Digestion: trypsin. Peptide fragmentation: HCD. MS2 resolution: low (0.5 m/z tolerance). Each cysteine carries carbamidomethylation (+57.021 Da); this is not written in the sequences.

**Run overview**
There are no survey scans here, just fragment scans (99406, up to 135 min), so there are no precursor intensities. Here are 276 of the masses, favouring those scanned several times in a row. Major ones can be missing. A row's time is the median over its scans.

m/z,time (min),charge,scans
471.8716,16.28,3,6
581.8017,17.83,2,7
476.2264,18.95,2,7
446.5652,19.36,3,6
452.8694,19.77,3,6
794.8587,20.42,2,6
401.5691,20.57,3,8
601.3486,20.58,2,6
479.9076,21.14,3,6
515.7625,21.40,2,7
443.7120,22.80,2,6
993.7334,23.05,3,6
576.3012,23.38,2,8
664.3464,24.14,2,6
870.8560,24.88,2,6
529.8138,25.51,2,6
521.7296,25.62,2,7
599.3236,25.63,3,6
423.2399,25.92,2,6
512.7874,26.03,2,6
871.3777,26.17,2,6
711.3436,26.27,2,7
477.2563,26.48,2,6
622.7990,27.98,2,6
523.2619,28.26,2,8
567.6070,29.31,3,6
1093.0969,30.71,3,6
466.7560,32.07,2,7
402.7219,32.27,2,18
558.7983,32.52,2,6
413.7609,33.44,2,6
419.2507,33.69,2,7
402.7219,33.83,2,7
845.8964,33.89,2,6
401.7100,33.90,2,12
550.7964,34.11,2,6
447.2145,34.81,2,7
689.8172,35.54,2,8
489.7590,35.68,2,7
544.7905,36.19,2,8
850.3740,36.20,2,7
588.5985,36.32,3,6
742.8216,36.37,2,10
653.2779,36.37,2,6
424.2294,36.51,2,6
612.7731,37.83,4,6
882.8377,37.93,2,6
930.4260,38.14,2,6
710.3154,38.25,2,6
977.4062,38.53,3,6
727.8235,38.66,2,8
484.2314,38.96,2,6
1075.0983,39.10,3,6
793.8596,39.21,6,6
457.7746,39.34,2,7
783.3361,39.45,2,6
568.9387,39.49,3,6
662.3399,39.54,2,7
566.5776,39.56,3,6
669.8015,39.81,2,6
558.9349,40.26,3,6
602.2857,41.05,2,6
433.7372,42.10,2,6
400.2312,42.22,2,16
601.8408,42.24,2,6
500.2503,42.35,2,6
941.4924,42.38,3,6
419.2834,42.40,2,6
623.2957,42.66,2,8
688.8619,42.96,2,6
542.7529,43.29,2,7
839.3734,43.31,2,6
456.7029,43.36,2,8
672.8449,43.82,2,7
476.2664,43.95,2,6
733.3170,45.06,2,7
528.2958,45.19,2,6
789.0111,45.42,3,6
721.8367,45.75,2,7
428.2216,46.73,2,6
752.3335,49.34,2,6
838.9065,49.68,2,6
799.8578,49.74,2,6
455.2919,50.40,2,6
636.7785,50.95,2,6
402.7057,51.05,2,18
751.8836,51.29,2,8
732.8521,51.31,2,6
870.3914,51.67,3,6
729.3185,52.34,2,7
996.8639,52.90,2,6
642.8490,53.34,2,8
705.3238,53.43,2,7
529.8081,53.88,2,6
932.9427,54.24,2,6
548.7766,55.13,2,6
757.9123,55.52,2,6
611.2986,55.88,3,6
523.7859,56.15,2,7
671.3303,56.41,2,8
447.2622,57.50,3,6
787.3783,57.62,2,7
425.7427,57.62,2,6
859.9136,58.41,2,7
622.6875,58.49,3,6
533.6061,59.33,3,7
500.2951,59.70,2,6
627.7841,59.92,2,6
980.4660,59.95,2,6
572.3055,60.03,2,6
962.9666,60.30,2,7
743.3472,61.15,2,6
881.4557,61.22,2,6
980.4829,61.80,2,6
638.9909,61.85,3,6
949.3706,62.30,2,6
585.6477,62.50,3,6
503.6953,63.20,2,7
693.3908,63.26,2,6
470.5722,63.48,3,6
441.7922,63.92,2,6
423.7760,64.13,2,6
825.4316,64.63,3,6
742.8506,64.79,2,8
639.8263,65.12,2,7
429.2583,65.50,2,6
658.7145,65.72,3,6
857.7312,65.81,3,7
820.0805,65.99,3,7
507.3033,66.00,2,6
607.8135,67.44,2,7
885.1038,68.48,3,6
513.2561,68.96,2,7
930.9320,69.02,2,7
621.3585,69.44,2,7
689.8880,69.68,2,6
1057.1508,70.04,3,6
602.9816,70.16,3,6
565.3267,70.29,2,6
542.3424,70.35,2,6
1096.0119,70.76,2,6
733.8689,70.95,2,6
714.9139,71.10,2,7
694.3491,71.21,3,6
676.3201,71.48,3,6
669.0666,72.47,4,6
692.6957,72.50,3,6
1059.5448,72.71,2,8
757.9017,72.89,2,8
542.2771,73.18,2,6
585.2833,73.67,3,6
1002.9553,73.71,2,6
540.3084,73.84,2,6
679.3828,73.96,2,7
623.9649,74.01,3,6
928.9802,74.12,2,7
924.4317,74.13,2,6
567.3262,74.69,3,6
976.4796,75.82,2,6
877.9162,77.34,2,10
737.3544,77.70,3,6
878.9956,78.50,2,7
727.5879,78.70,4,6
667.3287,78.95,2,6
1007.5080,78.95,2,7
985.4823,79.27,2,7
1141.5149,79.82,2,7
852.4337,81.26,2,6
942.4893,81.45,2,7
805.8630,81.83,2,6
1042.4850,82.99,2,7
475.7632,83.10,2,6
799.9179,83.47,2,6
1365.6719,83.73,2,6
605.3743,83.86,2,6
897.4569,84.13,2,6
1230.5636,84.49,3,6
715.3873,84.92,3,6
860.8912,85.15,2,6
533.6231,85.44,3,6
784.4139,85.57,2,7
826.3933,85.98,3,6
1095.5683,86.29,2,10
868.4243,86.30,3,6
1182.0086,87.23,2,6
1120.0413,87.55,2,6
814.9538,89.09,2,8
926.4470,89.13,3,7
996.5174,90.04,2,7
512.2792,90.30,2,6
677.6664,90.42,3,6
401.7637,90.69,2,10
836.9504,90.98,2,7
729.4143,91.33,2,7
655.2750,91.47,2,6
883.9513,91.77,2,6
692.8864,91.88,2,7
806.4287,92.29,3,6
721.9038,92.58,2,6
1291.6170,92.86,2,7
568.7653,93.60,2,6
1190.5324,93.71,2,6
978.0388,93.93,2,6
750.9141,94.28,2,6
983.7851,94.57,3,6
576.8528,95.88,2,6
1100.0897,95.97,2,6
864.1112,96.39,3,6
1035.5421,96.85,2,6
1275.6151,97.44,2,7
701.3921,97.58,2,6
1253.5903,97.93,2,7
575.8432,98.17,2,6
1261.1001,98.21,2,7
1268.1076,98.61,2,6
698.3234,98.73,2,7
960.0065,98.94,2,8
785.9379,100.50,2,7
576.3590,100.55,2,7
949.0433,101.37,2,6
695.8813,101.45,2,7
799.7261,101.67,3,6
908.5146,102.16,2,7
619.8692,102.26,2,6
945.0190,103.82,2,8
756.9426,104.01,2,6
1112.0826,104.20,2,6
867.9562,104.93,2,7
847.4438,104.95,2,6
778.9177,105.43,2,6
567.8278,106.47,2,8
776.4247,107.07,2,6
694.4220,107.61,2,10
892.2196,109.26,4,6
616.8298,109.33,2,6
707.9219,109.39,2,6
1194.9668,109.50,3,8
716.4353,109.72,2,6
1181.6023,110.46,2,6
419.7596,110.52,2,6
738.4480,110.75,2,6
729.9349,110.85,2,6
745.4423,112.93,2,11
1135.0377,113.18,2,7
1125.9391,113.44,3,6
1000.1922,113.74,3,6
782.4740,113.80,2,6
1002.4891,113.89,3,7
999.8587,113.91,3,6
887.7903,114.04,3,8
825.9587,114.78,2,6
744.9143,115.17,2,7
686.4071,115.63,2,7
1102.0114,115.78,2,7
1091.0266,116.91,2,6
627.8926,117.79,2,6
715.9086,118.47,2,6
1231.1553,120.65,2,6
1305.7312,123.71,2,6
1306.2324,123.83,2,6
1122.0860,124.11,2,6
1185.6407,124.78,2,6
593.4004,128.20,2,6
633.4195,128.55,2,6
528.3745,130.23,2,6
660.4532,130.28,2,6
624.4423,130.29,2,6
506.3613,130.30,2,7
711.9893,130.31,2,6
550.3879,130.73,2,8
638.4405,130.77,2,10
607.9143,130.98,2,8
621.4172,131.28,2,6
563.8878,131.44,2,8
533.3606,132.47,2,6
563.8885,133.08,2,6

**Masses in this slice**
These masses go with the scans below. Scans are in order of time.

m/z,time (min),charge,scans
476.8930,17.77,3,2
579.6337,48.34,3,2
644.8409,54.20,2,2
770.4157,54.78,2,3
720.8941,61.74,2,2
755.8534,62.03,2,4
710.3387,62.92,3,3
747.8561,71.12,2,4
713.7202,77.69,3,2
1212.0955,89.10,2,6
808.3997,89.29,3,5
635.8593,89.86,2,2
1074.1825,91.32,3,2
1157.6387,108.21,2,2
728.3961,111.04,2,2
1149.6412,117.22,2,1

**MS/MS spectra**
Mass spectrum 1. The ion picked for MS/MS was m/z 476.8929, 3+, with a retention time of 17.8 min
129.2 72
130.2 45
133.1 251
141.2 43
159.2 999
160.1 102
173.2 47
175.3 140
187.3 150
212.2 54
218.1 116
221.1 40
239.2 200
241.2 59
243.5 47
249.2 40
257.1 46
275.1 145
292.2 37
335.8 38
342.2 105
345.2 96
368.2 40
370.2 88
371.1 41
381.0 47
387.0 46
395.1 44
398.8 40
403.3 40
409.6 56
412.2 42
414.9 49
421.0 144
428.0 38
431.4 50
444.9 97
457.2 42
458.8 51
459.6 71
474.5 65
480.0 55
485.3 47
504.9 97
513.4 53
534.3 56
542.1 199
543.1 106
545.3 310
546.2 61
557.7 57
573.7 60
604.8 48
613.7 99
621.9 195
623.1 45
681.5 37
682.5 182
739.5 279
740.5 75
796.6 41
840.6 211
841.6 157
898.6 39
Best candidate: SVCGGQTGHAEAVR, 99%
Ion assignments:
129.2 72 ?
130.2 45 ?
133.1 251 ?
141.2 43 ?
159.2 999 a2
160.1 102 ?
173.2 47 y3++
175.3 140 y1
187.3 150 b2
212.2 54 ?
218.1 116 ?
221.1 40 ?
239.2 200 ?
241.2 59 ?
243.5 47 ?
249.2 40 ?
257.1 46 ?
275.1 145 ?
292.2 37 ?
335.8 38 ?
342.2 105 ?
345.2 96 y3
368.2 40 ?
370.2 88 y7++
371.1 41 ?
381.0 47 ?
387.0 46 ?
395.1 44 ?
398.8 40 ?
403.3 40 ?
409.6 56 ?
412.2 42 ?
414.9 49 ?
421.0 144 y8++
428.0 38 ?
431.4 50 ?
444.9 97 ?
457.2 42 ?
458.8 51 ?
459.6 71 ?
474.5 65 y4
480.0 55 ?
485.3 47 ?
504.9 97 ?
513.4 53 y10++
534.3 56 ?
542.1 199 y11++
543.1 106 ?
545.3 310 y5
546.2 61 y5 iso1
557.7 57 ?
573.7 60 ?
604.8 48 ?
613.7 99 ?
621.9 195 y12++
623.1 45 ?
681.5 37 ?
682.5 182 y6
739.5 279 y7
740.5 75 y7 iso1
796.6 41 ?
840.6 211 y8
841.6 157 ?
898.6 39 ?

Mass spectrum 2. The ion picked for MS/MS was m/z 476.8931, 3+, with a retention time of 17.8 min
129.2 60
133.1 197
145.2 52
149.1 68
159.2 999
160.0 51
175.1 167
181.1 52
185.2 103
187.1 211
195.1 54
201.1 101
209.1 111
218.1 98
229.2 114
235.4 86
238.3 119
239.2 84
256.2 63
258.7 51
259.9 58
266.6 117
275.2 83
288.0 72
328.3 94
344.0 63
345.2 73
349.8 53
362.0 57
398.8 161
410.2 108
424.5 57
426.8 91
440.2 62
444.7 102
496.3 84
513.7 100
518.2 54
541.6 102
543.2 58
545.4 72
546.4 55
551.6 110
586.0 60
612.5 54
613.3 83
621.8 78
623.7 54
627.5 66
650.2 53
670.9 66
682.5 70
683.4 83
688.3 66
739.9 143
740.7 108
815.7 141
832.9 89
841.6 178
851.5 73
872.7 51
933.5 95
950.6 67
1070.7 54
Same precursor as scan 1 and at about the same time. Shared peaks include that scan's b2, y1, y3, y5, y6, y10++, y11++ and y12++.
Best candidate: SVCGGQTGHAEAVR, 99%
Ion assignments:
129.2 60 ?
133.1 197 ?
145.2 52 ?
149.1 68 ?
159.2 999 a2
160.0 51 ?
175.1 167 y1
181.1 52 ?
185.2 103 ?
187.1 211 b2
195.1 54 ?
201.1 101 ?
209.1 111 ?
218.1 98 ?
229.2 114 ?
235.4 86 ?
238.3 119 ?
239.2 84 ?
256.2 63 y2-H2O
258.7 51 ?
259.9 58 ?
266.6 117 ?
275.2 83 ?
288.0 72 ?
328.3 94 y3-NH3
344.0 63 ?
345.2 73 y3
349.8 53 ?
362.0 57 ?
398.8 161 ?
410.2 108 ?
424.5 57 ?
426.8 91 ?
440.2 62 ?
444.7 102 ?
496.3 84 ?
513.7 100 y10++
518.2 54 ?
541.6 102 y11++
543.2 58 ?
545.4 72 y5
546.4 55 ?
551.6 110 ?
586.0 60 ?
612.5 54 ?
613.3 83 ?
621.8 78 y12++
623.7 54 ?
627.5 66 ?
650.2 53 ?
670.9 66 ?
682.5 70 y6
683.4 83 ?
688.3 66 ?
739.9 143 ?
740.7 108 ?
815.7 141 ?
832.9 89 ?
841.6 178 ?
851.5 73 ?
872.7 51 ?
933.5 95 ?
950.6 67 ?
1070.7 54 ?

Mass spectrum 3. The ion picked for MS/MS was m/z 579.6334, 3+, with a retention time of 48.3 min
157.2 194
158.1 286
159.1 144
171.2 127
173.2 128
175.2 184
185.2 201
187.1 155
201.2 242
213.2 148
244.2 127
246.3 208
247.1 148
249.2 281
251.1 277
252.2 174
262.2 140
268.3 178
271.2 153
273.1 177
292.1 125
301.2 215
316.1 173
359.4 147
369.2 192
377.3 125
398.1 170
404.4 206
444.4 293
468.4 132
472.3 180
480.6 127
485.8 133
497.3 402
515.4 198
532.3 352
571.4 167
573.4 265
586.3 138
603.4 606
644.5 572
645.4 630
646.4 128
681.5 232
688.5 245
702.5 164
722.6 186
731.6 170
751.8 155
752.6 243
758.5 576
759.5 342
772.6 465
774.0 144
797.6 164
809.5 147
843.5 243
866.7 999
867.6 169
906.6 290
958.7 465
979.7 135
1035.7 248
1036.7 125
Best candidate: HYDTQLIGGAALHQGR, 99%
Ion assignments:
157.2 194 y1-H2O
158.1 286 ?
159.1 144 ?
171.2 127 ?
173.2 128 ?
175.2 184 y1
185.2 201 ?
187.1 155 ?
201.2 242 ?
213.2 148 ?
244.2 127 ?
246.3 208 ?
247.1 148 ?
249.2 281 y4++
251.1 277 ?
252.2 174 ?
262.2 140 ?
268.3 178 ?
271.2 153 ?
273.1 177 ?
292.1 125 ?
301.2 215 b2
316.1 173 ?
359.4 147 ?
369.2 192 ?
377.3 125 ?
398.1 170 ?
404.4 206 ?
444.4 293 ?
468.4 132 ?
472.3 180 ?
480.6 127 ?
485.8 133 ?
497.3 402 y4
515.4 198 ?
532.3 352 ?
571.4 167 ?
573.4 265 ?
586.3 138 ?
603.4 606 ?
644.5 572 ?
645.4 630 b5
646.4 128 b5 iso1
681.5 232 y6
688.5 245 ?
702.5 164 ?
722.6 186 ?
731.6 170 ?
751.8 155 ?
752.6 243 y7
758.5 576 b6
759.5 342 b6 iso1
772.6 465 ?
774.0 144 ?
797.6 164 ?
809.5 147 y8
843.5 243 ?
866.7 999 y9
867.6 169 y9 iso1
906.6 290 ?
958.7 465 ?
979.7 135 y10
1035.7 248 ?
1036.7 125 ?

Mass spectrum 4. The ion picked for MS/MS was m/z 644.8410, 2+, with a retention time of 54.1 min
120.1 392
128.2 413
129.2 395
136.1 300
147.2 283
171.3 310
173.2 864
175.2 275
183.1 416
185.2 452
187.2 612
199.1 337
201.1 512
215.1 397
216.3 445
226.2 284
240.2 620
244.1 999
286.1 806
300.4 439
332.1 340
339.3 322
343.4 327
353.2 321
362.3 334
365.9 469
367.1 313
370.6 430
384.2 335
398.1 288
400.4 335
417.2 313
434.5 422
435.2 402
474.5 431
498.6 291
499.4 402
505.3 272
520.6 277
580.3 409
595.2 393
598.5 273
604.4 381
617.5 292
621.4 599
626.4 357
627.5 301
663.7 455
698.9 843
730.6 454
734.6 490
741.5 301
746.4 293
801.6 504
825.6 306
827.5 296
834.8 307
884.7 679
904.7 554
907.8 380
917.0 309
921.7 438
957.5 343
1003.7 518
Best candidate: GEVVGLIGESGSGK, 90%
Ion assignments:
120.1 392 ?
128.2 413 ?
129.2 395 ?
136.1 300 ?
147.2 283 y1
171.3 310 ?
173.2 864 ?
175.2 275 ?
183.1 416 ?
185.2 452 ?
187.2 612 b2
199.1 337 ?
201.1 512 ?
215.1 397 ?
216.3 445 ?
226.2 284 ?
240.2 620 ?
244.1 999 ?
286.1 806 b3
300.4 439 ?
332.1 340 ?
339.3 322 ?
343.4 327 ?
353.2 321 ?
362.3 334 ?
365.9 469 ?
367.1 313 ?
370.6 430 ?
384.2 335 ?
398.1 288 ?
400.4 335 ?
417.2 313 ?
434.5 422 ?
435.2 402 y5
474.5 431 ?
498.6 291 ?
499.4 402 ?
505.3 272 ?
520.6 277 ?
580.3 409 ?
595.2 393 ?
598.5 273 ?
604.4 381 ?
617.5 292 ?
621.4 599 y7
626.4 357 ?
627.5 301 ?
663.7 455 ?
698.9 843 ?
730.6 454 ?
734.6 490 y8
741.5 301 ?
746.4 293 ?
801.6 504 ?
825.6 306 ?
827.5 296 ?
834.8 307 ?
884.7 679 ?
904.7 554 y10
907.8 380 ?
917.0 309 ?
921.7 438 ?
957.5 343 ?
1003.7 518 y11

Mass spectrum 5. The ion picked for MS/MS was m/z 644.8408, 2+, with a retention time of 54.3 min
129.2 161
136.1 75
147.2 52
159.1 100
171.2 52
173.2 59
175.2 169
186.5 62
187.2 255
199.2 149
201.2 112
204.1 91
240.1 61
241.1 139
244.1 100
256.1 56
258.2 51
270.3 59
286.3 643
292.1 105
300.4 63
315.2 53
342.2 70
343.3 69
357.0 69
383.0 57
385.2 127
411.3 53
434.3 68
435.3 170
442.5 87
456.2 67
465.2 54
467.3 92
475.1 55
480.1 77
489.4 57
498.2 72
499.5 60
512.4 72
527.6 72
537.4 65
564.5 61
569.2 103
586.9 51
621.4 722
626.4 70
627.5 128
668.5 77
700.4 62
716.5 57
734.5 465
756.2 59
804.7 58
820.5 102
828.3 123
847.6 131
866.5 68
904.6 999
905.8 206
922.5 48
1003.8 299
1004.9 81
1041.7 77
Same precursor as scan 4 and at about the same time. The peaks in common include that scan's b2, b3, y1, y5, y7, y8, y10 and y11.
Best candidate: GEVVGLIGESGSGK, 99%
Ion assignments:
129.2 161 y1-H2O
136.1 75 ?
147.2 52 y1
159.1 100 a2
171.2 52 ?
173.2 59 ?
175.2 169 ?
186.5 62 ?
187.2 255 b2
199.2 149 ?
201.2 112 ?
204.1 91 y2
240.1 61 ?
241.1 139 ?
244.1 100 ?
256.1 56 ?
258.2 51 a3
270.3 59 ?
286.3 643 b3
292.1 105 ?
300.4 63 ?
315.2 53 ?
342.2 70 ?
343.3 69 ?
357.0 69 ?
383.0 57 ?
385.2 127 b4
411.3 53 ?
434.3 68 ?
435.3 170 y5
442.5 87 b5
456.2 67 ?
465.2 54 ?
467.3 92 ?
475.1 55 ?
480.1 77 ?
489.4 57 ?
498.2 72 ?
499.5 60 ?
512.4 72 ?
527.6 72 a6
537.4 65 b6-H2O
564.5 61 y6
569.2 103 ?
586.9 51 ?
621.4 722 y7
626.4 70 ?
627.5 128 ?
668.5 77 b7
700.4 62 ?
716.5 57 y8-H2O
734.5 465 y8
756.2 59 ?
804.7 58 ?
820.5 102 ?
828.3 123 ?
847.6 131 y9
866.5 68 ?
904.6 999 y10
905.8 206 y10 iso1
922.5 48 ?
1003.8 299 y11
1004.9 81 y11 iso1
1041.7 77 ?

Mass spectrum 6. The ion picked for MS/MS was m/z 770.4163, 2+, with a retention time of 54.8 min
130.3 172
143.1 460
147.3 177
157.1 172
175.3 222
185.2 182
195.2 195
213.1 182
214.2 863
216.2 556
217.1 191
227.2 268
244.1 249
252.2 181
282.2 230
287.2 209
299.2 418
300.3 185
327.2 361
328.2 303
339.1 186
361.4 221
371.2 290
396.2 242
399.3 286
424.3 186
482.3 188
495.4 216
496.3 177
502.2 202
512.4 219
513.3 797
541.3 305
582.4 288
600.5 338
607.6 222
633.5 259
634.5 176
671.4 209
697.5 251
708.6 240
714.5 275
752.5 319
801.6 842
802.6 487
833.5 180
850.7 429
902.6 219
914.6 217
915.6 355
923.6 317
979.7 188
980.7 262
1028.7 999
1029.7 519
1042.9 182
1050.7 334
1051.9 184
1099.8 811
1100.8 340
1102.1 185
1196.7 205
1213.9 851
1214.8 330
Best candidate: AAALNANLSNSPQLR, 99%
Ion assignments:
130.3 172 ?
143.1 460 b2
147.3 177 ?
157.1 172 y1-H2O
175.3 222 y1
185.2 182 ?
195.2 195 ?
213.1 182 ?
214.2 863 b3
216.2 556 ?
217.1 191 ?
227.2 268 ?
244.1 249 ?
252.2 181 ?
282.2 230 ?
287.2 209 ?
299.2 418 ?
300.3 185 ?
327.2 361 b4
328.2 303 ?
339.1 186 ?
361.4 221 ?
371.2 290 ?
396.2 242 ?
399.3 286 y3-NH3
424.3 186 b5-NH3
482.3 188 ?
495.4 216 b6-NH3 or y4-H2O
496.3 177 ?
502.2 202 ?
512.4 219 b6
513.3 797 y4
541.3 305 ?
582.4 288 y5-H2O
600.5 338 y5
607.6 222 y11++
633.5 259 ?
634.5 176 ?
671.4 209 ?
697.5 251 y6-NH3
708.6 240 ?
714.5 275 y6
752.5 319 ?
801.6 842 y7
802.6 487 y7 iso1
833.5 180 ?
850.7 429 ?
902.6 219 ?
914.6 217 y8
915.6 355 ?
923.6 317 ?
979.7 188 ?
980.7 262 ?
1028.7 999 y9
1029.7 519 y9 iso1
1042.9 182 ?
1050.7 334 ?
1051.9 184 ?
1099.8 811 y10
1100.8 340 y10 iso1
1102.1 185 ?
1196.7 205 y11-NH3
1213.9 851 y11
1214.8 330 y11 iso1

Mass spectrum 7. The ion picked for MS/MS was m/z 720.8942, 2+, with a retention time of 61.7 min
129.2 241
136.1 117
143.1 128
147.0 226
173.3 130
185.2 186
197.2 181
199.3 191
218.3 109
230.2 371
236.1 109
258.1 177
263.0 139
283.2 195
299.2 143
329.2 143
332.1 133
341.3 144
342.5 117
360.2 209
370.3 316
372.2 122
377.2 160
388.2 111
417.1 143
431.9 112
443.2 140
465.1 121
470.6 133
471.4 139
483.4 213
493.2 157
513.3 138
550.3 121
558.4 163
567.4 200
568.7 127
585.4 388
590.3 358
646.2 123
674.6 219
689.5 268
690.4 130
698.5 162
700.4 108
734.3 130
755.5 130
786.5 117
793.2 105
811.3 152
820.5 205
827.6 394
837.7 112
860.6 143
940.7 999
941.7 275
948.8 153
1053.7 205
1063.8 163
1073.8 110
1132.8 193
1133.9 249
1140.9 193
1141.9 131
Best candidate: ATQSILEINPQAR, 99%
Ion assignments:
129.2 241 ?
136.1 117 ?
143.1 128 ?
147.0 226 ?
173.3 130 b2
185.2 186 ?
197.2 181 ?
199.3 191 ?
218.3 109 ?
230.2 371 ?
236.1 109 ?
258.1 177 ?
263.0 139 ?
283.2 195 b3-H2O
299.2 143 ?
329.2 143 ?
332.1 133 ?
341.3 144 ?
342.5 117 ?
360.2 209 ?
370.3 316 b4-H2O
372.2 122 ?
377.2 160 ?
388.2 111 b4
417.1 143 ?
431.9 112 ?
443.2 140 ?
465.1 121 ?
470.6 133 ?
471.4 139 y4
483.4 213 b5-H2O
493.2 157 ?
513.3 138 ?
550.3 121 ?
558.4 163 ?
567.4 200 y5-H2O
568.7 127 ?
585.4 388 y5
590.3 358 ?
646.2 123 ?
674.6 219 ?
689.5 268 ?
690.4 130 ?
698.5 162 y6
700.4 108 ?
734.3 130 ?
755.5 130 ?
786.5 117 ?
793.2 105 ?
811.3 152 ?
820.5 205 ?
827.6 394 y7
837.7 112 ?
860.6 143 ?
940.7 999 y8
941.7 275 y8 iso1
948.8 153 ?
1053.7 205 y9
1063.8 163 ?
1073.8 110 ?
1132.8 193 ?
1133.9 249 ?
1140.9 193 y10
1141.9 131 y10 iso1

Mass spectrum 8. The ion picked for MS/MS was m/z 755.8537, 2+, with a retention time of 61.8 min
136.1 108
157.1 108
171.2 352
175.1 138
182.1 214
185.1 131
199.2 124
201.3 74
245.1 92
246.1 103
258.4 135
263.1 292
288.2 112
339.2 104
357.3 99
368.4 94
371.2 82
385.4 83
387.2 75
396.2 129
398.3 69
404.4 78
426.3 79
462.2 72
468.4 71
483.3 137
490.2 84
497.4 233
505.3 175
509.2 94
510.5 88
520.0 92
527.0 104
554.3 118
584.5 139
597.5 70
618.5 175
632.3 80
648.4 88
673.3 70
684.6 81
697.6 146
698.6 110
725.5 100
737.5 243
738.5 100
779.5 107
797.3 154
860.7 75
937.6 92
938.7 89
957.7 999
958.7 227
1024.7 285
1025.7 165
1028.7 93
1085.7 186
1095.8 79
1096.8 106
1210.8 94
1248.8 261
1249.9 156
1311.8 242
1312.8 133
Best candidate: DM[Oxidation]YGAPYLSPQPR, 99%
Ion assignments:
136.1 108 immonium Y
157.1 108 ?
171.2 352 ?
175.1 138 ?
182.1 214 ?
185.1 131 ?
199.2 124 ?
201.3 74 ?
245.1 92 ?
246.1 103 ?
258.4 135 ?
263.1 292 b2
288.2 112 ?
339.2 104 ?
357.3 99 ?
368.4 94 ?
371.2 82 ?
385.4 83 ?
387.2 75 ?
396.2 129 ?
398.3 69 a3
404.4 78 ?
426.3 79 b3
462.2 72 ?
468.4 71 ?
483.3 137 b4
490.2 84 ?
497.4 233 y4
505.3 175 ?
509.2 94 ?
510.5 88 ?
520.0 92 ?
527.0 104 ?
554.3 118 b5
584.5 139 y5
597.5 70 ?
618.5 175 ?
632.3 80 ?
648.4 88 ?
673.3 70 ?
684.6 81 ?
697.6 146 y6
698.6 110 ?
725.5 100 ?
737.5 243 ?
738.5 100 ?
779.5 107 ?
797.3 154 ?
860.7 75 y7
937.6 92 ?
938.7 89 ?
957.7 999 y8
958.7 227 y8 iso1
1024.7 285 ?
1025.7 165 ?
1028.7 93 y9
1085.7 186 y10
1095.8 79 ?
1096.8 106 ?
1210.8 94 ?
1248.8 261 y11
1249.9 156 y11 iso1
1311.8 242 ?
1312.8 133 ?

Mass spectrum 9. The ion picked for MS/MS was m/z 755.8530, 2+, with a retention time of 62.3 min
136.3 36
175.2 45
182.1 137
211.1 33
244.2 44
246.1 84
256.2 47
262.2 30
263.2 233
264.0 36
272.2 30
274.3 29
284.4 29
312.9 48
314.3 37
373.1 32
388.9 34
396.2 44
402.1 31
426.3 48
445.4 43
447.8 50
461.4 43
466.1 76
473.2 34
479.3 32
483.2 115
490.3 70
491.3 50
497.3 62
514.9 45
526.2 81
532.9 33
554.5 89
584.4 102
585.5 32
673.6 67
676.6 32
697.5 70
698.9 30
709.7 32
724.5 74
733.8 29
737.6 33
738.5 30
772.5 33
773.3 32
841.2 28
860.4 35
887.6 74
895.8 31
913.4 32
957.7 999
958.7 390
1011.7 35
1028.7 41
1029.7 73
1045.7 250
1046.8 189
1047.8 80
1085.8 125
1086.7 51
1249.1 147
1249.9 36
Same precursor as scan 8. Shared peaks include that scan's b4, b5, y4, y5, y6, y8, y9 and y10.
Best candidate: DM[Oxidation]YGAPYLSPQPR, 99%
Ion assignments:
136.3 36 immonium Y
175.2 45 y1
182.1 137 ?
211.1 33 ?
244.2 44 ?
246.1 84 b2-NH3
256.2 47 ?
262.2 30 ?
263.2 233 b2
264.0 36 ?
272.2 30 y2
274.3 29 ?
284.4 29 ?
312.9 48 ?
314.3 37 ?
373.1 32 ?
388.9 34 ?
396.2 44 ?
402.1 31 ?
426.3 48 b3
445.4 43 ?
447.8 50 ?
461.4 43 ?
466.1 76 ?
473.2 34 ?
479.3 32 ?
483.2 115 b4
490.3 70 ?
491.3 50 ?
497.3 62 y4
514.9 45 y9++
526.2 81 a5
532.9 33 ?
554.5 89 b5
584.4 102 y5
585.5 32 y5 iso1
673.6 67 ?
676.6 32 ?
697.5 70 y6
698.9 30 ?
709.7 32 ?
724.5 74 ?
733.8 29 ?
737.6 33 ?
738.5 30 ?
772.5 33 ?
773.3 32 ?
841.2 28 ?
860.4 35 ?
887.6 74 ?
895.8 31 ?
913.4 32 ?
957.7 999 y8
958.7 390 y8 iso1
1011.7 35 y9-NH3
1028.7 41 y9
1029.7 73 ?
1045.7 250 ?
1046.8 189 ?
1047.8 80 ?
1085.8 125 y10
1086.7 51 y10 iso1
1249.1 147 ?
1249.9 36 ?

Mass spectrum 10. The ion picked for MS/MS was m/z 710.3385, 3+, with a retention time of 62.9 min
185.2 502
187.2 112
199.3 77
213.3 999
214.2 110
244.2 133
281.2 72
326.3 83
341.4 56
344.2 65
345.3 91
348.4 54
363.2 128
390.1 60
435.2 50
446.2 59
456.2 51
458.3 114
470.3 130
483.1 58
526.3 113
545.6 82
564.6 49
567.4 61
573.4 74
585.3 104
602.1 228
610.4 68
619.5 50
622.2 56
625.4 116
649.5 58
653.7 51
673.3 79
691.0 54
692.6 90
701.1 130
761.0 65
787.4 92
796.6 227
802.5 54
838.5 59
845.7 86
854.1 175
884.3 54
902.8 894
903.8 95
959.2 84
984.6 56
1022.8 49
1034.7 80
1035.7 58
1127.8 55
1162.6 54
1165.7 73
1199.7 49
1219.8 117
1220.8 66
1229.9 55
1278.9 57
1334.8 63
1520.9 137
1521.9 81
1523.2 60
Best candidate: VLLPDAGEDGGAHEELYSEK, 99%
Ion assignments:
185.2 502 a2
187.2 112 ?
199.3 77 ?
213.3 999 b2
214.2 110 ?
244.2 133 ?
281.2 72 ?
326.3 83 b3
341.4 56 ?
344.2 65 ?
345.3 91 y3-H2O
348.4 54 ?
363.2 128 y3
390.1 60 ?
435.2 50 ?
446.2 59 ?
456.2 51 ?
458.3 114 ?
470.3 130 ?
483.1 58 ?
526.3 113 y4
545.6 82 ?
564.6 49 ?
567.4 61 ?
573.4 74 ?
585.3 104 ?
602.1 228 y17+++ or y11-NH3++
610.4 68 y11++
619.5 50 ?
622.2 56 ?
625.4 116 ?
649.5 58 ?
653.7 51 ?
673.3 79 ?
691.0 54 ?
692.6 90 ?
701.1 130 ?
761.0 65 y14++
787.4 92 y15-H2O++
796.6 227 y15++
802.5 54 b16++
838.5 59 ?
845.7 86 ?
854.1 175 y16++
884.3 54 ?
902.8 894 y17++
903.8 95 ?
959.2 84 y18++
984.6 56 ?
1022.8 49 ?
1034.7 80 y8
1035.7 58 y8 iso1
1127.8 55 ?
1162.6 54 y10
1165.7 73 ?
1199.7 49 ?
1219.8 117 y11
1220.8 66 y11 iso1
1229.9 55 ?
1278.9 57 ?
1334.8 63 y12
1520.9 137 ?
1521.9 81 ?
1523.2 60 ?

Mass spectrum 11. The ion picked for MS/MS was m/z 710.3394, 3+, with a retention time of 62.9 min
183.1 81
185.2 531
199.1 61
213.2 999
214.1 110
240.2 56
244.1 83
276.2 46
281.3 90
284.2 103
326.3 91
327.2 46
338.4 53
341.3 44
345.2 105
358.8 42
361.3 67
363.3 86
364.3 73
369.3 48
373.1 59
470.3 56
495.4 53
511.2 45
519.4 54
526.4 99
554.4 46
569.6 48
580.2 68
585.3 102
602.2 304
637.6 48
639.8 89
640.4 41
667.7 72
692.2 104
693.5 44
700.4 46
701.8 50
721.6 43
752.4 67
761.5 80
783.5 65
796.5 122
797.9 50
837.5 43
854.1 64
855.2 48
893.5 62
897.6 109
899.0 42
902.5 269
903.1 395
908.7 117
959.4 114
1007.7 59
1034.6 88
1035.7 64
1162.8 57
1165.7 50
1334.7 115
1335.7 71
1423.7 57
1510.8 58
Same precursor as scan 10 and at about the same time. Shared peaks include that scan's y3, y4, y8, y10, y12, y15++, y16++ and y17++.
Best candidate: VLLPDAGEDGGAHEELYSEK, 99%
Ion assignments:
183.1 81 ?
185.2 531 a2
199.1 61 ?
213.2 999 b2
214.1 110 ?
240.2 56 ?
244.1 83 ?
276.2 46 y2
281.3 90 ?
284.2 103 ?
326.3 91 b3
327.2 46 ?
338.4 53 ?
341.3 44 ?
345.2 105 ?
358.8 42 ?
361.3 67 ?
363.3 86 y3
364.3 73 ?
369.3 48 ?
373.1 59 ?
470.3 56 ?
495.4 53 ?
511.2 45 ?
519.4 54 ?
526.4 99 y4
554.4 46 ?
569.6 48 ?
580.2 68 ?
585.3 102 ?
602.2 304 y17+++
637.6 48 ?
639.8 89 y18+++
640.4 41 ?
667.7 72 ?
692.2 104 ?
693.5 44 ?
700.4 46 ?
701.8 50 ?
721.6 43 ?
752.4 67 ?
761.5 80 ?
783.5 65 ?
796.5 122 y15++
797.9 50 ?
837.5 43 ?
854.1 64 y16++
855.2 48 ?
893.5 62 ?
897.6 109 y7
899.0 42 ?
902.5 269 y17++
903.1 395 ?
908.7 117 ?
959.4 114 ?
1007.7 59 ?
1034.6 88 y8
1035.7 64 y8 iso1
1162.8 57 y10
1165.7 50 ?
1334.7 115 y12
1335.7 71 y12 iso1
1423.7 57 ?
1510.8 58 ?

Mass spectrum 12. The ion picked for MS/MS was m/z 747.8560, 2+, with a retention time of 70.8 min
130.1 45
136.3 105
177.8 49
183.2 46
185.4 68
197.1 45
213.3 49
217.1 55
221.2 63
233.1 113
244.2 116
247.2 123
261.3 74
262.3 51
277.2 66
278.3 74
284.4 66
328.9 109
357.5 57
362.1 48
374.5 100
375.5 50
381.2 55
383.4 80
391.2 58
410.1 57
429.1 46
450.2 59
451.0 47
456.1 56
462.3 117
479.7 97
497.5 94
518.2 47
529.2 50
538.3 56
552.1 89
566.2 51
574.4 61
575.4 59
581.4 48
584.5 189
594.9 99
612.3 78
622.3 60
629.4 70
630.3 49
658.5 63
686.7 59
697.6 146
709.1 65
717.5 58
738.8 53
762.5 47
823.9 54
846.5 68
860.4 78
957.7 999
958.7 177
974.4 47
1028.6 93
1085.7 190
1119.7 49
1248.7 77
Relative to scan 9, this peptide measures about 15.99 Da lighter. Shared peaks include scan 9's y4, y5, y6, y8, y9 and y10. Moved by the same mass: that scan's b2 to 247.2, b5 to 538.3.
Best candidate: DMYGAPYLSPQPR, 99%
Ion assignments:
130.1 45 ?
136.3 105 immonium Y
177.8 49 ?
183.2 46 ?
185.4 68 ?
197.1 45 ?
213.3 49 ?
217.1 55 ?
221.2 63 ?
233.1 113 ?
244.2 116 ?
247.2 123 b2
261.3 74 ?
262.3 51 ?
277.2 66 ?
278.3 74 ?
284.4 66 ?
328.9 109 ?
357.5 57 ?
362.1 48 ?
374.5 100 ?
375.5 50 ?
381.2 55 ?
383.4 80 y3-NH3
391.2 58 ?
410.1 57 ?
429.1 46 ?
450.2 59 ?
451.0 47 ?
456.1 56 ?
462.3 117 ?
479.7 97 y8++
497.5 94 y4
518.2 47 ?
529.2 50 ?
538.3 56 b5
552.1 89 ?
566.2 51 ?
574.4 61 ?
575.4 59 ?
581.4 48 ?
584.5 189 y5
594.9 99 ?
612.3 78 ?
622.3 60 ?
629.4 70 ?
630.3 49 ?
658.5 63 ?
686.7 59 ?
697.6 146 y6
709.1 65 ?
717.5 58 ?
738.8 53 ?
762.5 47 ?
823.9 54 ?
846.5 68 ?
860.4 78 ?
957.7 999 y8
958.7 177 y8 iso1
974.4 47 ?
1028.6 93 y9
1085.7 190 y10
1119.7 49 ?
1248.7 77 y11

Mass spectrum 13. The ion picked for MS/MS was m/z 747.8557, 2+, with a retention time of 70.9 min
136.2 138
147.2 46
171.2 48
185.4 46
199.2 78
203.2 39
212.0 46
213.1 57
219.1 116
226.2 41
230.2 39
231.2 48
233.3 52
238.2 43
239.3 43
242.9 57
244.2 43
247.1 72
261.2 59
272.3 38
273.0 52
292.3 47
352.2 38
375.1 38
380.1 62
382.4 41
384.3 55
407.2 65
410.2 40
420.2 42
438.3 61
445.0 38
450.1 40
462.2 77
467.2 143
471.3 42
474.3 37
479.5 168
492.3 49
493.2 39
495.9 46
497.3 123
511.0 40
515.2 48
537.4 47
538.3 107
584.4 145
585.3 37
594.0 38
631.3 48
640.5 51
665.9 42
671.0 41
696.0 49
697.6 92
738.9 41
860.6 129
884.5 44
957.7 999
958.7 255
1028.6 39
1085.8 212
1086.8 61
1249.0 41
Same precursor as scan 12 and at about the same time. Recurring here: that scan's b2, b5, y4, y5, y6, y8, y9 and y10.
Best candidate: DMYGAPYLSPQPR, 99%
Ion assignments:
136.2 138 immonium Y
147.2 46 ?
171.2 48 ?
185.4 46 ?
199.2 78 ?
203.2 39 ?
212.0 46 ?
213.1 57 ?
219.1 116 a2
226.2 41 ?
230.2 39 ?
231.2 48 ?
233.3 52 ?
238.2 43 ?
239.3 43 ?
242.9 57 ?
244.2 43 ?
247.1 72 b2
261.2 59 ?
272.3 38 y2
273.0 52 ?
292.3 47 ?
352.2 38 ?
375.1 38 ?
380.1 62 ?
382.4 41 ?
384.3 55 ?
407.2 65 ?
410.2 40 b3
420.2 42 ?
438.3 61 ?
445.0 38 ?
450.1 40 ?
462.2 77 ?
467.2 143 b4
471.3 42 ?
474.3 37 ?
479.5 168 y8++ or y4-H2O
492.3 49 ?
493.2 39 ?
495.9 46 ?
497.3 123 y4
511.0 40 ?
515.2 48 ?
537.4 47 ?
538.3 107 b5
584.4 145 y5
585.3 37 y5 iso1
594.0 38 ?
631.3 48 ?
640.5 51 ?
665.9 42 ?
671.0 41 ?
696.0 49 ?
697.6 92 y6
738.9 41 ?
860.6 129 y7
884.5 44 ?
957.7 999 y8
958.7 255 y8 iso1
1028.6 39 y9
1085.8 212 y10
1086.8 61 y10 iso1
1249.0 41 ?

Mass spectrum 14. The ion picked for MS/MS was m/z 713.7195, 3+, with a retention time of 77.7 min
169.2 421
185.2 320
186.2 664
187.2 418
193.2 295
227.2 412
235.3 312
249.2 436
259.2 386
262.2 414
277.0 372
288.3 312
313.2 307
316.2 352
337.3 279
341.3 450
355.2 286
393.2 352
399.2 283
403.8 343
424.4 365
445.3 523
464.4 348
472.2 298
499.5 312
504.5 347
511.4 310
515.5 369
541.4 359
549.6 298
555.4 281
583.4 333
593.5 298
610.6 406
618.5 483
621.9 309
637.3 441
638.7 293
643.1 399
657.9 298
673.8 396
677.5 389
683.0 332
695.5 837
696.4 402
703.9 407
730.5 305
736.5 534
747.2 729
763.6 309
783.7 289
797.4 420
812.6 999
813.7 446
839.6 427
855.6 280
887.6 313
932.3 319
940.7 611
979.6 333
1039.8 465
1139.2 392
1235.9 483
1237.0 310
Best candidate: EFGELAGAEPVVKPAEVQLR, 99%
Ion assignments:
169.2 421 ?
185.2 320 ?
186.2 664 ?
187.2 418 ?
193.2 295 ?
227.2 412 ?
235.3 312 ?
249.2 436 a2
259.2 386 b2-H2O
262.2 414 ?
277.0 372 ?
288.3 312 y2
313.2 307 ?
316.2 352 b3-H2O
337.3 279 ?
341.3 450 ?
355.2 286 ?
393.2 352 ?
399.2 283 ?
403.8 343 ?
424.4 365 ?
445.3 523 b4-H2O
464.4 348 ?
472.2 298 ?
499.5 312 ?
504.5 347 ?
511.4 310 ?
515.5 369 y4
541.4 359 ?
549.6 298 ?
555.4 281 ?
583.4 333 ?
593.5 298 ?
610.6 406 ?
618.5 483 y11++
621.9 309 ?
637.3 441 ?
638.7 293 ?
643.1 399 ?
657.9 298 ?
673.8 396 ?
677.5 389 ?
683.0 332 y12++
695.5 837 ?
696.4 402 ?
703.9 407 ?
730.5 305 ?
736.5 534 ?
747.2 729 y14++
763.6 309 ?
783.7 289 ?
797.4 420 ?
812.6 999 y7
813.7 446 y7 iso1
839.6 427 ?
855.6 280 ?
887.6 313 ?
932.3 319 y18++
940.7 611 y8
979.6 333 ?
1039.8 465 y9
1139.2 392 ?
1235.9 483 y11
1237.0 310 y11 iso1

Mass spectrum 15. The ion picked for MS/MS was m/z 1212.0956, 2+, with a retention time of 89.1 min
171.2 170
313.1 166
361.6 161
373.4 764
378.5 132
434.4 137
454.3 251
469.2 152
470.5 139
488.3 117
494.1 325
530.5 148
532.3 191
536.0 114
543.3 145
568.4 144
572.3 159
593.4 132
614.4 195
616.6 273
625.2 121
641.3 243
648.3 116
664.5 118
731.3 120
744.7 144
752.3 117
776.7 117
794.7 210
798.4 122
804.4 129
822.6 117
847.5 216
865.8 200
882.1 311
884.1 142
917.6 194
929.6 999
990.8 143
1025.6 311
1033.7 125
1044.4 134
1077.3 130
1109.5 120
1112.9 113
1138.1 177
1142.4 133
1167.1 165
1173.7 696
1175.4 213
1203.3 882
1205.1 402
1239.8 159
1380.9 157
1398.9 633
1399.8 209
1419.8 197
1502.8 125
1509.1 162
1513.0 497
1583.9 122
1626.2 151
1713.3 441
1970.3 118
Best candidate: QPDLGSLSINPQPFPTDQDTPR, 99%
Ion assignments:
171.2 170 ?
313.1 166 ?
361.6 161 ?
373.4 764 y3
378.5 132 ?
434.4 137 ?
454.3 251 b4
469.2 152 ?
470.5 139 y4-H2O
488.3 117 y4
494.1 325 ?
530.5 148 ?
532.3 191 ?
536.0 114 ?
543.3 145 ?
568.4 144 ?
572.3 159 ?
593.4 132 ?
614.4 195 ?
616.6 273 y5
625.2 121 ?
641.3 243 ?
648.3 116 ?
664.5 118 ?
731.3 120 ?
744.7 144 ?
752.3 117 ?
776.7 117 ?
794.7 210 ?
798.4 122 b8
804.4 129 ?
822.6 117 ?
847.5 216 ?
865.8 200 ?
882.1 311 ?
884.1 142 ?
917.6 194 ?
929.6 999 y8
990.8 143 ?
1025.6 311 b10
1033.7 125 ?
1044.4 134 ?
1077.3 130 ?
1109.5 120 ?
1112.9 113 ?
1138.1 177 ?
1142.4 133 ?
1167.1 165 ?
1173.7 696 y10
1175.4 213 ?
1203.3 882 precursor-H2O++
1205.1 402 ?
1239.8 159 ?
1380.9 157 y12-H2O
1398.9 633 y12
1399.8 209 y12 iso1
1419.8 197 ?
1502.8 125 ?
1509.1 162 ?
1513.0 497 y13
1583.9 122 ?
1626.2 151 ?
1713.3 441 y15
1970.3 118 y18

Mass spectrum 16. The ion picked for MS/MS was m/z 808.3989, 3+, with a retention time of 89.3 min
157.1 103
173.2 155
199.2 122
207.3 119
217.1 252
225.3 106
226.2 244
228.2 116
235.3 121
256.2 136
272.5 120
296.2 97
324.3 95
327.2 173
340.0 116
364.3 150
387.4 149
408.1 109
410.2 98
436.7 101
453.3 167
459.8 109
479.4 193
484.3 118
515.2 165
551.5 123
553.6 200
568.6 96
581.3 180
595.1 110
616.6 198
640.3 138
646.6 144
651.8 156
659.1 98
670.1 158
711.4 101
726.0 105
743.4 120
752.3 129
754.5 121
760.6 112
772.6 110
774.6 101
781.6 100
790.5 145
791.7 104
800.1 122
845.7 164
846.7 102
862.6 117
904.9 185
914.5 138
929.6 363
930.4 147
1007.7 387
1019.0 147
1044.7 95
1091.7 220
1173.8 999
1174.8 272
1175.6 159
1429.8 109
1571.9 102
The same neutral mass as scan 15, in a different charge state and at about the same time. Shared peaks include scan 15's y5, y8 and y10.
Best candidate: QPDLGSLSINPQPFPTDQDTPR, 90%
Ion assignments:
157.1 103 ?
173.2 155 ?
199.2 122 ?
207.3 119 ?
217.1 252 ?
225.3 106 ?
226.2 244 b2
228.2 116 ?
235.3 121 ?
256.2 136 ?
272.5 120 y2
296.2 97 ?
324.3 95 b3-NH3
327.2 173 ?
340.0 116 ?
364.3 150 ?
387.4 149 ?
408.1 109 ?
410.2 98 ?
436.7 101 ?
453.3 167 ?
459.8 109 ?
479.4 193 ?
484.3 118 ?
515.2 165 ?
551.5 123 ?
553.6 200 ?
568.6 96 ?
581.3 180 b6-NH3
595.1 110 ?
616.6 198 y5
640.3 138 ?
646.6 144 ?
651.8 156 y11++
659.1 98 ?
670.1 158 ?
711.4 101 b7
726.0 105 ?
743.4 120 ?
752.3 129 ?
754.5 121 ?
760.6 112 ?
772.6 110 ?
774.6 101 ?
781.6 100 b8-NH3
790.5 145 ?
791.7 104 ?
800.1 122 ?
845.7 164 ?
846.7 102 ?
862.6 117 ?
904.9 185 b17++ or y16-H2O++
914.5 138 ?
929.6 363 y8
930.4 147 y8 iso1
1007.7 387 b10-H2O
1019.0 147 ?
1044.7 95 ?
1091.7 220 ?
1173.8 999 y10
1174.8 272 y10 iso1
1175.6 159 ?
1429.8 109 ?
1571.9 102 ?

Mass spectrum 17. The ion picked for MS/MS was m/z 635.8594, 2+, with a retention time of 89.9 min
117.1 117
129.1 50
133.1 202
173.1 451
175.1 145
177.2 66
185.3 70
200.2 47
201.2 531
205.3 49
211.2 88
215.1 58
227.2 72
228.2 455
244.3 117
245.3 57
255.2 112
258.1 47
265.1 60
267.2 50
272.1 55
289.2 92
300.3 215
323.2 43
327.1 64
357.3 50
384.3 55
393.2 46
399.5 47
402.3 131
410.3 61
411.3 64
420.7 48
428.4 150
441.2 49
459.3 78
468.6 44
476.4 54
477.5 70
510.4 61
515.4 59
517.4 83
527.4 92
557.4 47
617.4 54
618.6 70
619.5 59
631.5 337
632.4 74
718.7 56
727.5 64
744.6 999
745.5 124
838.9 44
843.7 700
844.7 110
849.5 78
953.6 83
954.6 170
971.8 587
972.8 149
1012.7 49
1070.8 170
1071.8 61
Best candidate: SLVQVLNDLNR, 99%
Ion assignments:
117.1 117 ?
129.1 50 ?
133.1 202 ?
173.1 451 a2
175.1 145 y1
177.2 66 ?
185.3 70 ?
200.2 47 ?
201.2 531 b2
205.3 49 ?
211.2 88 ?
215.1 58 ?
227.2 72 ?
228.2 455 ?
244.3 117 ?
245.3 57 ?
255.2 112 ?
258.1 47 ?
265.1 60 ?
267.2 50 ?
272.1 55 ?
289.2 92 y2
300.3 215 b3
323.2 43 ?
327.1 64 ?
357.3 50 ?
384.3 55 y3-H2O
393.2 46 ?
399.5 47 ?
402.3 131 y3
410.3 61 b4-H2O
411.3 64 b4-NH3
420.7 48 ?
428.4 150 b4
441.2 49 ?
459.3 78 ?
468.6 44 ?
476.4 54 ?
477.5 70 ?
510.4 61 b5-NH3
515.4 59 ?
517.4 83 y4
527.4 92 b5
557.4 47 ?
617.4 54 ?
618.6 70 ?
619.5 59 ?
631.5 337 y5
632.4 74 y5 iso1
718.7 56 ?
727.5 64 y6-NH3
744.6 999 y6
745.5 124 y6 iso1
838.9 44 ?
843.7 700 y7
844.7 110 y7 iso1
849.5 78 ?
953.6 83 y8-H2O
954.6 170 y8-NH3 or a9
971.8 587 y8
972.8 149 y8 iso1
1012.7 49 ?
1070.8 170 y9
1071.8 61 y9 iso1

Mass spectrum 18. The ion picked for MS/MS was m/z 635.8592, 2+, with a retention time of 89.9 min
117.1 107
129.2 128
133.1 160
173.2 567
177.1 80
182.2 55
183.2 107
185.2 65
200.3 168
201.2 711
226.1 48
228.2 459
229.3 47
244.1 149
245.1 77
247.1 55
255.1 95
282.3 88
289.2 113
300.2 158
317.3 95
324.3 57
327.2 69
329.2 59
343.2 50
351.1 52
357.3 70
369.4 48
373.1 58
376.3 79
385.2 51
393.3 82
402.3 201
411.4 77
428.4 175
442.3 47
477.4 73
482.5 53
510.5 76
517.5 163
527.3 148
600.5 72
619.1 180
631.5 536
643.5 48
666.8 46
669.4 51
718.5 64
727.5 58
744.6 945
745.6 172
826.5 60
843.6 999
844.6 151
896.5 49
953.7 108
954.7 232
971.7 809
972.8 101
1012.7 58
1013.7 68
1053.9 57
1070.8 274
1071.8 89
Same precursor as scan 17 and at about the same time. The peaks in common include scan 17's y2, y3, y4, y5, y6, y7, y8 and y9.
Best candidate: SLVQVLNDLNR, 99%
Ion assignments:
117.1 107 ?
129.2 128 ?
133.1 160 ?
173.2 567 a2
177.1 80 ?
182.2 55 ?
183.2 107 b2-H2O
185.2 65 ?
200.3 168 ?
201.2 711 b2
226.1 48 ?
228.2 459 ?
229.3 47 ?
244.1 149 ?
245.1 77 ?
247.1 55 ?
255.1 95 ?
282.3 88 b3-H2O
289.2 113 y2
300.2 158 b3
317.3 95 ?
324.3 57 ?
327.2 69 ?
329.2 59 ?
343.2 50 ?
351.1 52 ?
357.3 70 ?
369.4 48 ?
373.1 58 y6++
376.3 79 ?
385.2 51 ?
393.3 82 ?
402.3 201 y3
411.4 77 b4-NH3
428.4 175 b4
442.3 47 ?
477.4 73 ?
482.5 53 ?
510.5 76 b5-NH3
517.5 163 y4
527.3 148 ?
600.5 72 ?
619.1 180 ?
631.5 536 y5
643.5 48 ?
666.8 46 ?
669.4 51 ?
718.5 64 ?
727.5 58 y6-NH3
744.6 945 y6
745.6 172 y6 iso1
826.5 60 y7-NH3
843.6 999 y7
844.6 151 y7 iso1
896.5 49 ?
953.7 108 y8-H2O
954.7 232 a9 or y8-NH3
971.7 809 y8
972.8 101 y8 iso1
1012.7 58 ?
1013.7 68 ?
1053.9 57 ?
1070.8 274 y9
1071.8 89 y9 iso1

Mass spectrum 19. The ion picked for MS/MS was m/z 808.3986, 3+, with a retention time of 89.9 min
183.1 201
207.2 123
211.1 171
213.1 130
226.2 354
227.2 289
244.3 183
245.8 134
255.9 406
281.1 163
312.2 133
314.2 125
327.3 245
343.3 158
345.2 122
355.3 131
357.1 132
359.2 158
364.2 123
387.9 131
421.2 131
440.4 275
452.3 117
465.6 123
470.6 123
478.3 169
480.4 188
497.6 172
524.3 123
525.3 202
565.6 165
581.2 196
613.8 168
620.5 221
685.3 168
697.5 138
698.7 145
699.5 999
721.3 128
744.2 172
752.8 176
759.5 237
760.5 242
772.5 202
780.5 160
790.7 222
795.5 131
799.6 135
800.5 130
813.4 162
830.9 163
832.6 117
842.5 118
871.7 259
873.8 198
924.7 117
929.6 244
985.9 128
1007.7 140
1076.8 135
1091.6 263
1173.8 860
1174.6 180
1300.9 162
Same precursor as scan 16. Shared peaks include scan 16's b2, y8 and y10.
Best candidate: QPDLGSLSINPQPFPTDQDTPR, 90%
Ion assignments:
183.1 201 ?
207.2 123 ?
211.1 171 ?
213.1 130 ?
226.2 354 b2
227.2 289 ?
244.3 183 ?
245.8 134 ?
255.9 406 ?
281.1 163 ?
312.2 133 ?
314.2 125 ?
327.3 245 ?
343.3 158 ?
345.2 122 ?
355.3 131 y3-H2O
357.1 132 ?
359.2 158 ?
364.2 123 ?
387.9 131 ?
421.2 131 ?
440.4 275 ?
452.3 117 ?
465.6 123 y8++
470.6 123 ?
478.3 169 ?
480.4 188 ?
497.6 172 ?
524.3 123 ?
525.3 202 ?
565.6 165 ?
581.2 196 ?
613.8 168 ?
620.5 221 ?
685.3 168 ?
697.5 138 ?
698.7 145 ?
699.5 999 y12++
721.3 128 ?
744.2 172 ?
752.8 176 ?
759.5 237 ?
760.5 242 ?
772.5 202 ?
780.5 160 b8-H2O
790.7 222 ?
795.5 131 ?
799.6 135 ?
800.5 130 ?
813.4 162 y14++
830.9 163 ?
832.6 117 y7
842.5 118 ?
871.7 259 ?
873.8 198 ?
924.7 117 ?
929.6 244 y8
985.9 128 y18++
1007.7 140 b10-H2O
1076.8 135 y9 or b20++
1091.6 263 ?
1173.8 860 y10
1174.6 180 y10 iso1
1300.9 162 ?

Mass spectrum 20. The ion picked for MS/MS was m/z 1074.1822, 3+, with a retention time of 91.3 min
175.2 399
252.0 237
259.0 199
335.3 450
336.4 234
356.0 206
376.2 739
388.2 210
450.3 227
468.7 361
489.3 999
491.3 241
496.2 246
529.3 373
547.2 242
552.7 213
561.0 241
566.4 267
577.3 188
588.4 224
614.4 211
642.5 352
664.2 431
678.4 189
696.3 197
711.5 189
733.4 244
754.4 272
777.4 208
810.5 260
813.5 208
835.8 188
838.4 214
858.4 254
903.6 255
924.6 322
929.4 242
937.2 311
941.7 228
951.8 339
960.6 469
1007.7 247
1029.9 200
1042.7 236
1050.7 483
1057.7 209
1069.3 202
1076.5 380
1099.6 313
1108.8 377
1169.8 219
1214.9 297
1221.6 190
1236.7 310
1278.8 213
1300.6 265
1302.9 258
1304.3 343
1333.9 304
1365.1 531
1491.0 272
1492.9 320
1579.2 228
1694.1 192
Best candidate: LDEHFPLVVFQTGSGTQSNM[Oxidation]NANEVISNR, 90%
Ion assignments:
175.2 399 y1
252.0 237 ?
259.0 199 ?
335.3 450 ?
336.4 234 ?
356.0 206 ?
376.2 739 y3
388.2 210 ?
450.3 227 ?
468.7 361 ?
489.3 999 y4
491.3 241 ?
496.2 246 ?
529.3 373 ?
547.2 242 ?
552.7 213 ?
561.0 241 ?
566.4 267 ?
577.3 188 ?
588.4 224 y5
614.4 211 a5
642.5 352 b5
664.2 431 ?
678.4 189 ?
696.3 197 ?
711.5 189 a6
733.4 244 ?
754.4 272 ?
777.4 208 ?
810.5 260 ?
813.5 208 y7-H2O
835.8 188 ?
838.4 214 ?
858.4 254 ?
903.6 255 ?
924.6 322 ?
929.4 242 b17++
937.2 311 ?
941.7 228 ?
951.8 339 b8
960.6 469 ?
1007.7 247 ?
1029.9 200 b19++
1042.7 236 ?
1050.7 483 b9
1057.7 209 ?
1069.3 202 ?
1076.5 380 ?
1099.6 313 ?
1108.8 377 ?
1169.8 219 a10
1214.9 297 ?
1221.6 190 ?
1236.7 310 ?
1278.8 213 ?
1300.6 265 ?
1302.9 258 ?
1304.3 343 ?
1333.9 304 ?
1365.1 531 y12
1491.0 272 ?
1492.9 320 y13
1579.2 228 ?
1694.1 192 ?

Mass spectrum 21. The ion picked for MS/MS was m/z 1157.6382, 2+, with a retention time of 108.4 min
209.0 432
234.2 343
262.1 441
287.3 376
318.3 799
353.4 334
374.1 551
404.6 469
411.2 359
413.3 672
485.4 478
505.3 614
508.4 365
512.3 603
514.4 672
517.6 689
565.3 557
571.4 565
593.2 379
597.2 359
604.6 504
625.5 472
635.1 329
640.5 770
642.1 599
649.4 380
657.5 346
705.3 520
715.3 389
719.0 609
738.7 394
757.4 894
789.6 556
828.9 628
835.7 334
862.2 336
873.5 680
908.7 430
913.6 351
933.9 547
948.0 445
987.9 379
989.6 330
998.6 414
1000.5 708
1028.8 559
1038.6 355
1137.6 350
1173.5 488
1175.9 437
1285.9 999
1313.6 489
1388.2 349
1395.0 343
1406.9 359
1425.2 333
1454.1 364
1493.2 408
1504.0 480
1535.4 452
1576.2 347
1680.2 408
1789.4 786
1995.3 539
Best candidate: unassigned

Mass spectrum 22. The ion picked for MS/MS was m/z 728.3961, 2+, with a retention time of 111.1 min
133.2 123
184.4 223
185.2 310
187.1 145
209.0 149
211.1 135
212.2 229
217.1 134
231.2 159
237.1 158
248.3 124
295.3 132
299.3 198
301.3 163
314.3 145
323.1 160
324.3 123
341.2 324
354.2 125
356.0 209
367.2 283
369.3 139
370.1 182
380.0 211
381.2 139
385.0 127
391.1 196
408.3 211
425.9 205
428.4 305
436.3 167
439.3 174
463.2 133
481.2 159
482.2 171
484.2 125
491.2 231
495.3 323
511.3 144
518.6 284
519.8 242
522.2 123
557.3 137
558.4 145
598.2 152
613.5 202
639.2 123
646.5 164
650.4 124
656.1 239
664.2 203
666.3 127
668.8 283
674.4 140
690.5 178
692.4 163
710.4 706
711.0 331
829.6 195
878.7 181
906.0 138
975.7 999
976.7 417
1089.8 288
Best candidate: [Gln->pyro-Glu]-QAALNPAATLFEVK, 85%
Ion assignments:
133.2 123 ?
184.4 223 ?
185.2 310 ?
187.1 145 ?
209.0 149 ?
211.1 135 ?
212.2 229 ?
217.1 134 ?
231.2 159 ?
237.1 158 b3-NH3
248.3 124 ?
295.3 132 ?
299.3 198 ?
301.3 163 ?
314.3 145 ?
323.1 160 ?
324.3 123 ?
341.2 324 ?
354.2 125 ?
356.0 209 ?
367.2 283 b4
369.3 139 ?
370.1 182 ?
380.0 211 ?
381.2 139 ?
385.0 127 ?
391.1 196 ?
408.3 211 ?
425.9 205 ?
428.4 305 ?
436.3 167 ?
439.3 174 ?
463.2 133 ?
481.2 159 b5
482.2 171 ?
484.2 125 ?
491.2 231 ?
495.3 323 ?
511.3 144 ?
518.6 284 ?
519.8 242 ?
522.2 123 y4
557.3 137 ?
558.4 145 ?
598.2 152 ?
613.5 202 ?
639.2 123 ?
646.5 164 ?
650.4 124 ?
656.1 239 ?
664.2 203 ?
666.3 127 ?
668.8 283 ?
674.4 140 ?
690.5 178 ?
692.4 163 ?
710.4 706 ?
711.0 331 ?
829.6 195 ?
878.7 181 y8
906.0 138 ?
975.7 999 y9
976.7 417 y9 iso1
1089.8 288 y10

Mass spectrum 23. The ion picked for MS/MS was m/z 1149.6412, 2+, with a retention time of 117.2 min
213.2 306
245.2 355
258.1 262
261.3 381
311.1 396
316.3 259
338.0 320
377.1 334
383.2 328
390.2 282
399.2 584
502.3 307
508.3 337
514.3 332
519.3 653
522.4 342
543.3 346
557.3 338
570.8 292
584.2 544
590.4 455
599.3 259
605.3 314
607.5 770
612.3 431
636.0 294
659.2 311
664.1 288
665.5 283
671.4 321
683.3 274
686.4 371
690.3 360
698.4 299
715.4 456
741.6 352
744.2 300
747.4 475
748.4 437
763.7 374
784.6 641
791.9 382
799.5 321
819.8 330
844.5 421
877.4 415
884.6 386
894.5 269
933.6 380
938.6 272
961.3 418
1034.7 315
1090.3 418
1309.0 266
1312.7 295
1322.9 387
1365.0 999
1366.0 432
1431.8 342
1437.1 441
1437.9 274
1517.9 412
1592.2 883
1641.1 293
Best candidate: none found

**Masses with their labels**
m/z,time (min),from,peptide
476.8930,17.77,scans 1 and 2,SVCGGQTGHAEAVR
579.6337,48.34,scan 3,HYDTQLIGGAALHQGR
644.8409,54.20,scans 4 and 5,GEVVGLIGESGSGK
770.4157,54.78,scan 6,AAALNANLSNSPQLR
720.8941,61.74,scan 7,ATQSILEINPQAR
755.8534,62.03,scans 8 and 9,DM[Oxidation]YGAPYLSPQPR
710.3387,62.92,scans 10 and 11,VLLPDAGEDGGAHEELYSEK
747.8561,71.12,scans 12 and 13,DMYGAPYLSPQPR
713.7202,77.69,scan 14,EFGELAGAEPVVKPAEVQLR
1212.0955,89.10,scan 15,QPDLGSLSINPQPFPTDQDTPR
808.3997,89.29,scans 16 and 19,QPDLGSLSINPQPFPTDQDTPR
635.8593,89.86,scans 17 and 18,SLVQVLNDLNR
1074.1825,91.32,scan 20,LDEHFPLVVFQTGSGTQSNM[Oxidation]NANEVISNR
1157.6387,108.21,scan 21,unassigned
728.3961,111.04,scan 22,[Gln->pyro-Glu]-QAALNPAATLFEVK
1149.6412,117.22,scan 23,unassigned